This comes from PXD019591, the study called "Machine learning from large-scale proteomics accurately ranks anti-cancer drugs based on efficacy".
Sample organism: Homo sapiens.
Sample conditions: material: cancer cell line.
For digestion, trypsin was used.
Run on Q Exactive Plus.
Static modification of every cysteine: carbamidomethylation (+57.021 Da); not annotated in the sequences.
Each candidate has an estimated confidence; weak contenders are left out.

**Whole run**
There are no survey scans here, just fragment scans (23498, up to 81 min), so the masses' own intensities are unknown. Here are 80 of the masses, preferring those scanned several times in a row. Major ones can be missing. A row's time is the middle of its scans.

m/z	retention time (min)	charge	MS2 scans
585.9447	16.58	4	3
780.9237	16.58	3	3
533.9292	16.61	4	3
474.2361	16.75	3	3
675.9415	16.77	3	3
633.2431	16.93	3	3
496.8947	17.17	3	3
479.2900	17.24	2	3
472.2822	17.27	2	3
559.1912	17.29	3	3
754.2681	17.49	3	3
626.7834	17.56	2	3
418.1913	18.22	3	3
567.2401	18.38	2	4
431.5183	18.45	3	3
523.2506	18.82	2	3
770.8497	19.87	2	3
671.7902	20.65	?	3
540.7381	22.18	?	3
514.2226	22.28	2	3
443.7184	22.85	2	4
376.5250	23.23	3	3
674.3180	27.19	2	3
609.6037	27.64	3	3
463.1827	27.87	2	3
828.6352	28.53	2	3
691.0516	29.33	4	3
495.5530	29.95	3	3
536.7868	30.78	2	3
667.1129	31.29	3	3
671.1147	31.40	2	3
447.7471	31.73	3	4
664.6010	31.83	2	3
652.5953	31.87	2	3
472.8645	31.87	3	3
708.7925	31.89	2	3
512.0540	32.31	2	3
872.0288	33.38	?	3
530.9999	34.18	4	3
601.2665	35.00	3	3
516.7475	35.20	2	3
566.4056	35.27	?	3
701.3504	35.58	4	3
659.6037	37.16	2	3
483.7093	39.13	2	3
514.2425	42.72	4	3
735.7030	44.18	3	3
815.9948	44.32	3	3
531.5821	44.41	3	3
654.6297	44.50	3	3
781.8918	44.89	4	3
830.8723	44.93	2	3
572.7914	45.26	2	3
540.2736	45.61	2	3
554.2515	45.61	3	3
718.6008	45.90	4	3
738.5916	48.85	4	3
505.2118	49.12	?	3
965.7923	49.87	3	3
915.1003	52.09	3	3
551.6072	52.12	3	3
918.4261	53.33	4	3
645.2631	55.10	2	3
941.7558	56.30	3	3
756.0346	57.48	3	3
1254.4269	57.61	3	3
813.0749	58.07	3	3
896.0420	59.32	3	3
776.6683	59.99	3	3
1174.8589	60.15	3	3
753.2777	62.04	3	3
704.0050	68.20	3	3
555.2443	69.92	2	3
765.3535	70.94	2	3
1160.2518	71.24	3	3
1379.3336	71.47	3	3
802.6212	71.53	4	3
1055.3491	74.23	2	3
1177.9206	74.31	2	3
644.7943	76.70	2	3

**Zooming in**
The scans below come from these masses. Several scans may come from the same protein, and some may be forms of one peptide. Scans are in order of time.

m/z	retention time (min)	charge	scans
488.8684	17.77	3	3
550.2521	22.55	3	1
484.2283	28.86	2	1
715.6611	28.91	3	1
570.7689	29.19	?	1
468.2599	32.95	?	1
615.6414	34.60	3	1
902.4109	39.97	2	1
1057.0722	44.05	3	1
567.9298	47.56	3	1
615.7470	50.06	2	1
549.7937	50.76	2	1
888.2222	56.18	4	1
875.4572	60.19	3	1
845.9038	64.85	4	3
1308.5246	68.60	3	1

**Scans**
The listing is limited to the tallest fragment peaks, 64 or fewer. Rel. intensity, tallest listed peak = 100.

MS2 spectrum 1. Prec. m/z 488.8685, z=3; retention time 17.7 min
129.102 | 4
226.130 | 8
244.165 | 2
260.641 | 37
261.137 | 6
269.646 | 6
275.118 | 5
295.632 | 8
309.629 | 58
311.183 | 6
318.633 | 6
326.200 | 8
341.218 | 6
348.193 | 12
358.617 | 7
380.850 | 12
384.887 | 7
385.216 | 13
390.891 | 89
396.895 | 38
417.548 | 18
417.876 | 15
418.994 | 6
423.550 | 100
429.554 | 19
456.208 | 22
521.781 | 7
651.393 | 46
Fragment assignments:
- y2, 244.165
- y3, 341.218
- y6, 651.393
- y6 2+, 326.200
- y1-H2O, 129.102
- b2-H3PO4, 226.130
- b4-H3PO4 2+, 275.118
- b5-H3PO4 2+, 358.617
- precursor-H3PO4 3+, 456.208
Leading candidate: S(ph)RS(ph)RS(ph)PGRPPK (near certain)

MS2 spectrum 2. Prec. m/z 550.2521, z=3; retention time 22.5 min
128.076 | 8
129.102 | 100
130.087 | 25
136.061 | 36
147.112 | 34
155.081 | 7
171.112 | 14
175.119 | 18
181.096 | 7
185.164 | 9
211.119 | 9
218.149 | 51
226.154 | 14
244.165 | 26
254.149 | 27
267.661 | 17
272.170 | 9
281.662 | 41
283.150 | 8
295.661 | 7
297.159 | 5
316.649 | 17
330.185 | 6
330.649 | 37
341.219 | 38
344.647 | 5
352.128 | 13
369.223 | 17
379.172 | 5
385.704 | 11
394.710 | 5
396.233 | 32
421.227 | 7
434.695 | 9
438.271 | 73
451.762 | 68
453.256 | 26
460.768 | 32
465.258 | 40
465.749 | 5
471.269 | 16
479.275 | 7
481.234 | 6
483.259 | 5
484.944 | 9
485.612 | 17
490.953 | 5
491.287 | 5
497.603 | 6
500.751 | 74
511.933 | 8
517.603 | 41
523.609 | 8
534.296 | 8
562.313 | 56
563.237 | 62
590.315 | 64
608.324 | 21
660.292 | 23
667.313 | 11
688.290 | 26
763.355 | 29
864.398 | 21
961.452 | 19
Fragment assignments:
- y1, 147.112
- y2, 218.149
- y8, 763.355
- y9, 864.398
- y10, 961.452
- y10 2+, 481.234
- b6, 688.290
- b6 2+, 344.647
- y1-H2O, 129.102
- y1-NH3, 130.087
- b3-H3PO4, 283.150
- b4-H3PO4, 396.233
- b5-H3PO4, 453.256
- b6-H3PO4, 590.315
- b6-H3PO4 2+, 295.661
- b8-H3PO4 2+, 394.710
- b8-H2O 2+, 434.695
- b10-H3PO4 2+, 465.749
- b11-NH3 2+, 563.237
- b14-H3PO4 2+, 667.313
- a6, 660.292
Leading candidate: RGS(ph)LGHPTAANSSDAK (near certain)

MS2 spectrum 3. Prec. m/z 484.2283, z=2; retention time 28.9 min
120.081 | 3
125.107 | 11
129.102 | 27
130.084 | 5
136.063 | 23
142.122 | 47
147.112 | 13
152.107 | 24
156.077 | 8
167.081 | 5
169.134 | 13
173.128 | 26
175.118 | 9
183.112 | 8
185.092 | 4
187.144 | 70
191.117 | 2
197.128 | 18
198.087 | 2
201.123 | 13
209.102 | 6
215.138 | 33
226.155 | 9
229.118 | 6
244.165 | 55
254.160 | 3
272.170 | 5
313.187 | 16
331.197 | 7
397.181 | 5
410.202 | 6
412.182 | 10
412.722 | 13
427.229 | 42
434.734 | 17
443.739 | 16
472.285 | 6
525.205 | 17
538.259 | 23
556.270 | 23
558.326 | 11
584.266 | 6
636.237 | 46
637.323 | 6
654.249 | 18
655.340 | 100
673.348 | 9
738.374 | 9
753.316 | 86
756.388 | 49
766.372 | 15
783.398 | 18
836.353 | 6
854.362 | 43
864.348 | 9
Fragment assignments:
- y1, 147.112
- y2, 244.165
- y4, 525.205
- y5, 654.249
- y6, 753.316
- y7, 854.362
- b2, 215.138
- y1-H2O, 129.102
- y2-H2O, 226.155
- y3-H3PO4, 313.187
- y4-H3PO4, 427.229
- y5-H3PO4, 556.270
- y5-H2O, 636.237
- y6-H3PO4, 655.340
- y7-H3PO4, 756.388
- y7-H2O, 836.353
- b2-H2O, 197.128
- a2, 187.144
- internal TV-CO, 173.128
- internal TV-H2O, 183.112
- internal TV, 201.123
- internal VE, 229.118
Leading candidate: LTVENS(ph)PK (near certain)

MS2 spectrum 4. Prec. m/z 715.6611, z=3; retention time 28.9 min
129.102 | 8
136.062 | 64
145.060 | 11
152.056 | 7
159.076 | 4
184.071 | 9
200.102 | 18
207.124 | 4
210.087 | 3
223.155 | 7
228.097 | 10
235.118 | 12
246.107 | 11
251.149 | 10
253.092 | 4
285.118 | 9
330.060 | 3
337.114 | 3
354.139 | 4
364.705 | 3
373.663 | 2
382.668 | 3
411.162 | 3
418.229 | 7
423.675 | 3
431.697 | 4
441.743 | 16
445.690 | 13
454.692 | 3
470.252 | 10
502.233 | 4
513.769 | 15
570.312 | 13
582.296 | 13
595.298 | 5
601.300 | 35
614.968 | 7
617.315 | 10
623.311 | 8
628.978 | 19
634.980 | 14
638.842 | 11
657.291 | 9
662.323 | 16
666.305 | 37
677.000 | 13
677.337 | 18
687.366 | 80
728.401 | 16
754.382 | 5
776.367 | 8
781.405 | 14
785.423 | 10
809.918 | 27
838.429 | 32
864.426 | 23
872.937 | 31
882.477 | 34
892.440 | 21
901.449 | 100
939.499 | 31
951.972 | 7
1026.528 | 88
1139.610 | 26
Fragment assignments:
- y4, 418.229
- y7, 728.401
- y7 2+, 364.705
- y8, 785.423
- y9, 882.477
- y9 2+, 441.743
- y10, 939.499
- y10 2+, 470.252
- y11, 1026.528
- y11 2+, 513.769
- y12, 1139.610
- y12 2+, 570.312
- y13 2+, 638.842
- y14 2+, 687.366
- y16 2+, 781.405
- y17 2+, 809.918
- y18 2+, 838.429
- b2, 145.060
- b3, 246.107
- y1-H2O, 129.102
- y19-H3PO4 2+, 872.937
- y20-H3PO4 2+, 901.449
- y21-H3PO4 2+, 951.972
- b3-H2O, 228.097
- b4-H2O, 285.118
- b11-H3PO4 2+, 454.692
- internal GT, 159.076
- internal PH-CO, 207.124
- internal HI-CO, 223.155
- internal PH, 235.118
- internal HI, 251.149
- internal PGRPSS, 582.296
Leading candidate: SGTGS(ph)GGSTPHISGPGPGRPSSK (near certain)

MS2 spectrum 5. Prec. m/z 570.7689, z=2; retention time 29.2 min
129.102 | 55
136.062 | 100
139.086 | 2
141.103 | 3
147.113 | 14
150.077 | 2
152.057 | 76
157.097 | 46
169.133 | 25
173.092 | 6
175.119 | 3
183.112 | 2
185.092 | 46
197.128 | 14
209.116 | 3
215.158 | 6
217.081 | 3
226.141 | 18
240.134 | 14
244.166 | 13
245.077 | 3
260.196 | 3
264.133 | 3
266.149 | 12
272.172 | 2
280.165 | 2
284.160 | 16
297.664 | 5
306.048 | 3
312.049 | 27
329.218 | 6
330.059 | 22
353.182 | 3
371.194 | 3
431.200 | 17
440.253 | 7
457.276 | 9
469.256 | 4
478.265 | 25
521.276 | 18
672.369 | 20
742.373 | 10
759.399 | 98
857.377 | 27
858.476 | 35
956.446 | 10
Fragment assignments:
- y1, 147.113
- y2, 260.196
- y7, 857.377
- y8, 956.446
- b2, 185.092
- b3, 284.160
- b4, 371.194
- y1-H2O, 129.102
- y3-H3PO4, 329.218
- y4-H3PO4, 457.276
- y6-H3PO4, 672.369
- y7-H3PO4, 759.399
- y8-H3PO4, 858.476
- y9-H3PO4 2+, 478.265
- b3-H2O, 266.149
- b4-H2O, 353.182
- a2, 157.097
- internal PV-CO, 169.133
- internal PV, 197.128
Leading candidate: SPVSSQQS(ph)LK (very likely)

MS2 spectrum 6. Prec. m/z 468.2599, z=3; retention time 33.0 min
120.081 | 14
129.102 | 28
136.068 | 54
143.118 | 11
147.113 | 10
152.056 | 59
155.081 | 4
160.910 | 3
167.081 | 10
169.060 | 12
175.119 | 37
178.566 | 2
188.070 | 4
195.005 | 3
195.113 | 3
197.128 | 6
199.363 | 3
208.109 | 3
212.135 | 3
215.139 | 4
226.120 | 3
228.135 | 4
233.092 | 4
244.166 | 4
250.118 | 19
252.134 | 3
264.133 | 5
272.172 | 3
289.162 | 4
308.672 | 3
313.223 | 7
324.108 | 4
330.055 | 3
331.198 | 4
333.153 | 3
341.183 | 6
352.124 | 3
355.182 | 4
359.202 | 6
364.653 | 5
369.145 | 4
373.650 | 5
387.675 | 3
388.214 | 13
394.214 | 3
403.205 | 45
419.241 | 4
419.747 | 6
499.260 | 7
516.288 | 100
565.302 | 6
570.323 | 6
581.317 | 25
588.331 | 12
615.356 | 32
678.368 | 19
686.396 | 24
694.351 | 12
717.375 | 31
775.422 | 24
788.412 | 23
Fragment assignments:
- y1, 175.119
- y2, 289.162
- y3, 403.205
- y4, 516.288
- y5, 615.356
- y6, 686.396
- b3, 313.223
- b6, 588.331
- b7, 717.375
- b8, 788.412
- y4-NH3, 499.260
- b6-H2O, 570.323
- internal LN, 228.135
Leading candidate: KAISSTEAVLNNR (near certain)

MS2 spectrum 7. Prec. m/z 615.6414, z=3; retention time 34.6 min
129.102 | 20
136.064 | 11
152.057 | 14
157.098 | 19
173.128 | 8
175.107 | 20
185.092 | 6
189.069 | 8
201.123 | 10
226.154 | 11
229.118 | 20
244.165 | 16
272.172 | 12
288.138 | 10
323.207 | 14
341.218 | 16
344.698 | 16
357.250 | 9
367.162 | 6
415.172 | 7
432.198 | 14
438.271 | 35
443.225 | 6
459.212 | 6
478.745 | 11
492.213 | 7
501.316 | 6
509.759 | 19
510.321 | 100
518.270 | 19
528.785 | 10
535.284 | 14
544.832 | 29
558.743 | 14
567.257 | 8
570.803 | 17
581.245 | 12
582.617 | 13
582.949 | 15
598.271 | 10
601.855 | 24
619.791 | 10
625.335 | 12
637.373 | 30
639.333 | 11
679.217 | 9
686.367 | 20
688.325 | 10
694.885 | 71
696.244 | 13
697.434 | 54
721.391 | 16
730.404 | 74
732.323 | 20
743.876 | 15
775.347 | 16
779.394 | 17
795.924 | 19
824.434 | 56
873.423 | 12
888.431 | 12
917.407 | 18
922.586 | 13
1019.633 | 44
Fragment assignments:
- y2, 272.172
- y6, 697.434
- y8, 922.586
- y9, 1019.633
- y9 2+, 510.321
- y12 2+, 686.367
- y13 2+, 743.876
- y14 2+, 779.394
- y16 2+, 873.423
- y16 3+, 582.617
- b2, 157.098
- b3, 288.138
- y9-H2O 2+, 501.316
- y10-H3PO4 2+, 544.832
- y11-H3PO4 2+, 601.855
- y12-H3PO4 2+, 637.373
- y13-H3PO4 2+, 694.885
- y14-H3PO4 2+, 730.404
- y15-H3PO4 2+, 795.924
- y16-H3PO4 2+, 824.434
- a2, 129.102
- internal LS-CO, 173.128
- internal GM, 189.069
- internal LS, 201.123
- internal PK, 226.154
- internal PPK, 323.207
- y16 3+ isotope, 582.949
Leading candidate: VGMADANS(ph)PPKPLSKPR (near certain)

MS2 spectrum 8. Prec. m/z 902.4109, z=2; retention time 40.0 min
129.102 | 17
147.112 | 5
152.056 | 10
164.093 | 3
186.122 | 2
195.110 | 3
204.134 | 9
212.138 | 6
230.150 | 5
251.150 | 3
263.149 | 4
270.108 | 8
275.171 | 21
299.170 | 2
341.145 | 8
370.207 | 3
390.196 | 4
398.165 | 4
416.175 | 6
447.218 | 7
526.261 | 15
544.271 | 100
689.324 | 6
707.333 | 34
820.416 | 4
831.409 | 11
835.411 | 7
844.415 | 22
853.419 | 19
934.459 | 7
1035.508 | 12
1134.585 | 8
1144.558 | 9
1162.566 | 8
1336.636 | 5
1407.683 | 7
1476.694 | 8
Fragment assignments:
- y1, 147.112
- y2, 204.134
- y3, 275.171
- y4, 390.196
- y5, 447.218
- y6, 544.271
- y7, 707.333
- y8, 820.416
- y9, 934.459
- y10, 1035.508
- y11, 1134.585
- y13, 1336.636
- y14, 1407.683
- b2, 230.150
- y1-H2O, 129.102
- y2-H2O, 186.122
- y6-H2O, 526.261
- y7-H2O, 689.324
- y15-H3PO4, 1476.694
- b2-H2O, 212.138
- b3-H3PO4, 299.170
- b4-H3PO4, 370.207
- b11-H3PO4, 1162.566
- precursor-H3PO4 2+, 853.419
- internal PGD, 270.108
- internal PGDA, 341.145
- internal PGDAG, 398.165
Leading candidate: KTS(ph)ASDVTNIYPGDAGK (very likely)

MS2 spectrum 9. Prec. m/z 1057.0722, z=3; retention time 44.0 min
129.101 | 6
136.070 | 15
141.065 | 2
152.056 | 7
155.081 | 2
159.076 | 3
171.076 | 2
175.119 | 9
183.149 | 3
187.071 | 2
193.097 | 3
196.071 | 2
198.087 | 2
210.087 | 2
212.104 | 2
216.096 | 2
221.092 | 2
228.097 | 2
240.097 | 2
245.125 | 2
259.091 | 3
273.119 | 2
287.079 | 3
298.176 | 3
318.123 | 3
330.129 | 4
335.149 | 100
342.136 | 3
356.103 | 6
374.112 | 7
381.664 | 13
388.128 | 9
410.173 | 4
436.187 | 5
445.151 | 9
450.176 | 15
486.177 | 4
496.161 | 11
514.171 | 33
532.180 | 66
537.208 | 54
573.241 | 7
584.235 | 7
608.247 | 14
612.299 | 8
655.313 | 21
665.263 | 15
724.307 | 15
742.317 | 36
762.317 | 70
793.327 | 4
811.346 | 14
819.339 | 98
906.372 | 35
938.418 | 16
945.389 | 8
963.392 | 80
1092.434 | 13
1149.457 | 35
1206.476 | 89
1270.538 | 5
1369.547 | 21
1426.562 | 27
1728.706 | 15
Fragment assignments:
- y1, 175.119
- y2, 335.149
- y3, 450.176
- y4, 537.208
- y5, 608.247
- y6, 665.263
- y7, 762.317
- y7 2+, 381.664
- y8, 819.339
- y8 2+, 410.173
- y9, 906.372
- y10, 963.392
- y11, 1092.434
- y12, 1149.457
- y13, 1206.476
- y14, 1369.547
- y15, 1426.562
- y28 2+, 1270.538
- b2, 159.076
- y2-NH3, 318.123
- y10-H2O, 945.389
- b2-H2O, 141.065
- b3-H2O, 228.097
- b4-H2O, 388.128
- b5-H2O, 445.151
- b6-H3PO4, 532.180
- b8-H3PO4, 742.317
- internal GP, 155.081
- internal GE, 187.071
- internal GY-CO, 193.097
- internal ASG-H2O, 198.087
- internal GPG, 212.104
- internal ASG, 216.096
- internal GY, 221.092
- internal EE, 259.091
- internal SGGA, 273.119
- internal PLS, 298.176
- internal AEE, 330.129
Leading candidate: SASCGS(ph)PLSGGAEEASGGTGYGGEGSGPGASDCR (likely); alternatively SAS(ph)CGSPLSGGAEEASGGTGYGGEGSGPGASDCR (long shot)
These differ only in where the modification sits.

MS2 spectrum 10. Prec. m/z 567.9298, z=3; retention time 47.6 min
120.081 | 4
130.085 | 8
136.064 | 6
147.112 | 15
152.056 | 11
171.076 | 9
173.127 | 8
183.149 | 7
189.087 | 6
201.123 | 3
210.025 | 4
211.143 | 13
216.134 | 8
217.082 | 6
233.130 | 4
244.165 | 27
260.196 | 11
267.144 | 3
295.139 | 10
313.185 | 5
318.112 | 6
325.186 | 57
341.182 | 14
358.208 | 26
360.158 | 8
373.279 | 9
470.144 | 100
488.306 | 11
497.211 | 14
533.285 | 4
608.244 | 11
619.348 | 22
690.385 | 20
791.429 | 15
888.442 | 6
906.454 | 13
Fragment assignments:
- y1, 147.112
- y2, 260.196
- y3, 373.279
- y4, 488.306
- y5, 619.348
- y6, 690.385
- y7, 791.429
- y8, 906.454
- b2, 216.134
- b5, 608.244
- y1-NH3, 130.085
- y8-H2O, 888.442
- internal AMD, 318.112
- internal MDL, 360.158
Leading candidate: KSS(ph)PQSTDTAMDLLK (very likely)

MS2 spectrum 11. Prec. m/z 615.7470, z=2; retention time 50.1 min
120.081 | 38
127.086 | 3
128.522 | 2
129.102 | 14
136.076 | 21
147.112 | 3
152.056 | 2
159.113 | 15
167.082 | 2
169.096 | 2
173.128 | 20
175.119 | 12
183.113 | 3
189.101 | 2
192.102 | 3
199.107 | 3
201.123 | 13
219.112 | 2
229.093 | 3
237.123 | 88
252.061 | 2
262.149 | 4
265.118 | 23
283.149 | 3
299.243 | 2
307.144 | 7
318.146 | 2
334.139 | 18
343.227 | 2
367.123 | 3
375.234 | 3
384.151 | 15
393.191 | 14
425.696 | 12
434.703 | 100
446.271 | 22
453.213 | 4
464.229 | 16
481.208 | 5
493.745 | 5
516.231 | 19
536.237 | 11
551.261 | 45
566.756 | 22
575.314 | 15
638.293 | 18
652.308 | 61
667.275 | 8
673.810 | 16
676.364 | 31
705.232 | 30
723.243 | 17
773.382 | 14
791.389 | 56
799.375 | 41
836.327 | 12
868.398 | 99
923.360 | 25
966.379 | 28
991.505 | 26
Fragment assignments:
- y1, 175.119
- y2, 262.149
- y3, 393.191
- y4, 464.229
- y5, 551.261
- y6, 652.308
- y7, 799.375
- y8, 966.379
- b2, 265.118
- y6-NH3 2+, 318.146
- y8-H3PO4, 868.398
- y8-H3PO4 2+, 434.703
- y9-H3PO4 2+, 516.231
- b3-H3PO4, 334.139
- b4-H3PO4, 481.208
- a2, 237.123
- precursor-H3PO4 2+, 566.756
- imm(F), 120.081
- imm(Y), 136.076
Leading candidate: TYS(ph)FTSAMSR (near certain)

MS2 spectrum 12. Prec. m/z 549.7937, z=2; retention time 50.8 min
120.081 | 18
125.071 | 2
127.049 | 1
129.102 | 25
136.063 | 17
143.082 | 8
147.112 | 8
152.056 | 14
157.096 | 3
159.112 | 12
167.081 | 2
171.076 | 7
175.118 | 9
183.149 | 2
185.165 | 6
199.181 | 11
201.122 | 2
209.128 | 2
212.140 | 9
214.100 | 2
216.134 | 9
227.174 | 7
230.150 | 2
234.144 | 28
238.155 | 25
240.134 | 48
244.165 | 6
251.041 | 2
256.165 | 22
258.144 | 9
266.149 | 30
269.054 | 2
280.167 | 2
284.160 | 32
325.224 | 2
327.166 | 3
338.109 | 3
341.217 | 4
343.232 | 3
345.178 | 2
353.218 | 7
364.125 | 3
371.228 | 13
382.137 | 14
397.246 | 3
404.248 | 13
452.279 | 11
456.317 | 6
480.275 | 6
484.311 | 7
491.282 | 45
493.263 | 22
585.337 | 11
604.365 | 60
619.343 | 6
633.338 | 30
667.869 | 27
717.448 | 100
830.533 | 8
Fragment assignments:
- y1, 147.112
- y2, 234.144
- y4, 404.248
- y5, 491.282
- y6, 604.365
- y7, 717.448
- y8, 830.533
- b2, 269.054
- b3, 382.137
- y1-H2O, 129.102
- y2-H2O, 216.134
- b2-H3PO4, 171.076
- b2-H2O, 251.041
- b3-H3PO4, 284.160
- b3-H2O, 364.125
- b4-H3PO4, 397.246
- internal II-CO, 199.181
- internal IS, 201.122
- internal II, 227.174
- internal ISG-H2O, 240.134
- internal ISG, 258.144
- internal SGIS, 345.178
- internal IISG, 371.228
Leading candidate: S(ph)TIIISGISK (likely); alternatively ST(ph)IIISGISK (long shot)
These differ only in where the modification sits.

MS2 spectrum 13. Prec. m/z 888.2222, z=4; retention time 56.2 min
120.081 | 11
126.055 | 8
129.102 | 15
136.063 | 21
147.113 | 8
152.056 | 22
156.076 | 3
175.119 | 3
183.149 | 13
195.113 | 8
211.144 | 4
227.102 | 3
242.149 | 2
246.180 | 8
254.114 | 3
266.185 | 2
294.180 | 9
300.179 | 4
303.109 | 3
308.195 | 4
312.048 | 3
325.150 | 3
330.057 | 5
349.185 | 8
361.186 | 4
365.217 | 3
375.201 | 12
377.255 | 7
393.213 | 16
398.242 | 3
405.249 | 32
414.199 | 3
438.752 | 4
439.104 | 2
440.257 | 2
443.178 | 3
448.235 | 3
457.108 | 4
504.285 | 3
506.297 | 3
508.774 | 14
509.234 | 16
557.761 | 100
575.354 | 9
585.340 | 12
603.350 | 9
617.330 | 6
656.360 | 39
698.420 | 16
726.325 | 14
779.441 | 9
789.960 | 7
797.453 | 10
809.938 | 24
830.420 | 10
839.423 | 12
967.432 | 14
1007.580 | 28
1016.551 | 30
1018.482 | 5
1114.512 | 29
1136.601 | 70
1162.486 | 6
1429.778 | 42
Fragment assignments:
- y1, 147.113
- y2, 246.180
- y6, 656.360
- y9 2+, 509.234
- y10, 1114.512
- y10 2+, 557.761
- b10 2+, 504.285
- b11, 1136.601
- b12 2+, 617.330
- b14, 1429.778
- y1-H2O, 129.102
- y10-H3PO4 2+, 508.774
- y16-H3PO4 2+, 809.938
- internal PL-CO, 183.149
- internal PP, 195.113
- internal PL, 211.144
- internal EP, 227.102
- internal PPV, 294.180
- internal PPL, 308.195
- internal PPPT, 393.213
- internal PPPL, 405.249
- internal PPTPL, 506.297
- internal PPVPPP, 585.340
- internal PLPPPT, 603.350
Leading candidate: KAQHLSATVAEPPVPPPLPPPTPLPPPS(ph)PPSEVK (very likely)

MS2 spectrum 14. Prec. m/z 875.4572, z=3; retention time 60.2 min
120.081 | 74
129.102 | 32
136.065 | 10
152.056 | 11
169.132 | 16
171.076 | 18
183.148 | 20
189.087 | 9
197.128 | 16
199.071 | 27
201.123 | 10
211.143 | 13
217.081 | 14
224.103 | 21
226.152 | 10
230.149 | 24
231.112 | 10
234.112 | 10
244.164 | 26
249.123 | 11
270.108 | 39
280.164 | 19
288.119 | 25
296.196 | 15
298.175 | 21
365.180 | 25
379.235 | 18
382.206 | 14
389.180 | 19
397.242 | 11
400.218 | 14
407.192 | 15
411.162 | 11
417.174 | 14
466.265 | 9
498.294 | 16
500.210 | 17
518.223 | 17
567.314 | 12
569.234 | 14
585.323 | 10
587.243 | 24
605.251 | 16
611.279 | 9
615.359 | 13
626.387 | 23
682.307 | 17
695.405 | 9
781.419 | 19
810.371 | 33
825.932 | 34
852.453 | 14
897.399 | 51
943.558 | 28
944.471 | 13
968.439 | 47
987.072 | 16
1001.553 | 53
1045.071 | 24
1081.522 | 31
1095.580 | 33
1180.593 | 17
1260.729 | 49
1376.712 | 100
Fragment assignments:
- y2, 244.164
- y3, 411.162
- y5, 611.279
- y6, 682.307
- y8, 810.371
- y9, 897.399
- y10, 968.439
- y11, 1081.522
- y12, 1180.593
- y14, 1376.712
- y20 2+, 1001.553
- y21 2+, 1045.071
- y22 2+, 1095.580
- b2, 217.081
- b3, 288.119
- y1-H2O, 129.102
- y2-H2O, 226.152
- y4-H3PO4, 400.218
- b2-H2O, 199.071
- b3-H2O, 270.108
- b4-H2O, 417.174
- b5-H2O, 518.223
- b6-H2O, 605.251
- a2, 189.087
- internal PV-CO, 169.132
- internal PI-CO, 183.148
- internal PV, 197.128
- internal IS, 201.123
- internal PI, 211.143
- internal TK, 230.149
- internal FT-H2O, 231.112
- internal FT, 249.123
- internal SPI-H2O, 280.164
- internal PVV, 296.196
- internal SPI, 298.175
- internal PISV, 397.242
- internal SAFT, 407.192
- internal PISVTK, 626.387
- imm(F), 120.081
Leading candidate: ESAFTSPISVTKPVVLASGAALSS(ph)PK (near certain)

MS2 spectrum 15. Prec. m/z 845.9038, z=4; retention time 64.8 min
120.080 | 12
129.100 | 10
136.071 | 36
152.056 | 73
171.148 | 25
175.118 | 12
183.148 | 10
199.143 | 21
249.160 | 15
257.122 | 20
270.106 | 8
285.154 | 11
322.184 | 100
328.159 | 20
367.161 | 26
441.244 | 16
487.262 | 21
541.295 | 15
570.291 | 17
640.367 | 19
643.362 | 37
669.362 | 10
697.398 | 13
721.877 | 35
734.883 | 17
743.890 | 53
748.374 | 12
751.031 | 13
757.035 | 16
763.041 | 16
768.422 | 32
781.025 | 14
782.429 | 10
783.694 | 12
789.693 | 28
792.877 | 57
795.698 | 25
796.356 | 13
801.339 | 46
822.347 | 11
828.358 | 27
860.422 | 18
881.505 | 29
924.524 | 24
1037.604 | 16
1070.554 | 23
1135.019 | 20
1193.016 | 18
Fragment assignments: nothing assigned
Leading candidate: no reliable match

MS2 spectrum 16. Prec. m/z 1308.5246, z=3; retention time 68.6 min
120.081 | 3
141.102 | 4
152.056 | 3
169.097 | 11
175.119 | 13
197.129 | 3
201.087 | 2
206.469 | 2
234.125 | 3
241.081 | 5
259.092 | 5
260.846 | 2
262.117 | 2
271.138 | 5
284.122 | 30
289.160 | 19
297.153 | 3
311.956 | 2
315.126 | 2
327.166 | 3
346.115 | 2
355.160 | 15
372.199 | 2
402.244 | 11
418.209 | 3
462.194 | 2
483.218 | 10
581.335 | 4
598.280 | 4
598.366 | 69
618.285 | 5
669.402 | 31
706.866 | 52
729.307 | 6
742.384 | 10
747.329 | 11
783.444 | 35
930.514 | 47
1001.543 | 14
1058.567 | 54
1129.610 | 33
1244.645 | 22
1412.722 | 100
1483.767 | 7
Fragment assignments:
- y1, 175.119
- y2, 289.160
- y3, 402.244
- y5, 598.366
- y6, 669.402
- y7, 783.444
- y8, 930.514
- y9, 1001.543
- y10, 1058.567
- y11, 1129.610
- y12, 1244.645
- y14, 1412.722
- y14 2+, 706.866
- y15, 1483.767
- y15 2+, 742.384
- b3, 271.138
- b4, 418.209
- b6, 618.285
- b7, 747.329
- y5-NH3, 581.335
- internal AP-CO, 141.102
- internal AP, 169.097
- internal PV, 197.129
- internal AE, 201.087
- internal NF-CO, 234.125
- internal EE-H2O, 241.081
- internal EE, 259.092
- internal NF, 262.117
- internal PAD, 284.122
- internal ADAG, 315.126
- internal APAD, 355.160
- internal NFAE, 462.194
- internal PADAGA, 483.218
- imm(F), 120.081
Leading candidate: GVNFAEEPMQS(ph)DS(ph)EDGEEEEAAPADAGAFNAPVINR (very likely)

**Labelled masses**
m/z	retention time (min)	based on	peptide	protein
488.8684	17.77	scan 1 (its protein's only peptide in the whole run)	S(ph)RS(ph)RS(ph)PGRPPK	LBR (rests on one peptide)
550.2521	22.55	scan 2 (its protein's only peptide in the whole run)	RGS(ph)LGHPTAANSSDAK	ATOSB (rests on one peptide)
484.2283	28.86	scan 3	LTVENS(ph)PK	DENR
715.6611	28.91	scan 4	SGTGS(ph)GGSTPHISGPGPGRPSSK	BCL11A
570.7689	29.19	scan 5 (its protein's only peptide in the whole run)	SPVSSQQS(ph)LK	GCC2 (rests on one peptide)
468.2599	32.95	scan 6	KAISSTEAVLNNR	RBM26 (or a close relative)
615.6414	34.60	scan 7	VGMADANS(ph)PPKPLSKPR	DNMT1
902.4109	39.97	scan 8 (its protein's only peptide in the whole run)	KTS(ph)ASDVTNIYPGDAGK	RAB3GAP1 (rests on one peptide)
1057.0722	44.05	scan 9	SASCGS(ph)PLSGGAEEASGGTGYGGEGSGPGASDCR (site uncertain)	RGL2
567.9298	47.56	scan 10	KSS(ph)PQSTDTAMDLLK	HMGXB4
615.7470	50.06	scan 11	TYS(ph)FTSAMSR	RALGAPA2
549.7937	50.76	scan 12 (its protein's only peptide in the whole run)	S(ph)TIIISGISK (site uncertain)	C2CD2 (rests on one peptide)
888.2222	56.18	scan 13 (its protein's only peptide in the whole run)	KAQHLSATVAEPPVPPPLPPPTPLPPPS(ph)PPSEVK	ZNF526 (rests on one peptide)
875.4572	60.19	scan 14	ESAFTSPISVTKPVVLASGAALSS(ph)PK	GPBP1L1
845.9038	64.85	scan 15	unassigned	-
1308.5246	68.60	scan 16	GVNFAEEPMQS(ph)DS(ph)EDGEEEEAAPADAGAFNAPVINR	PRKAR2B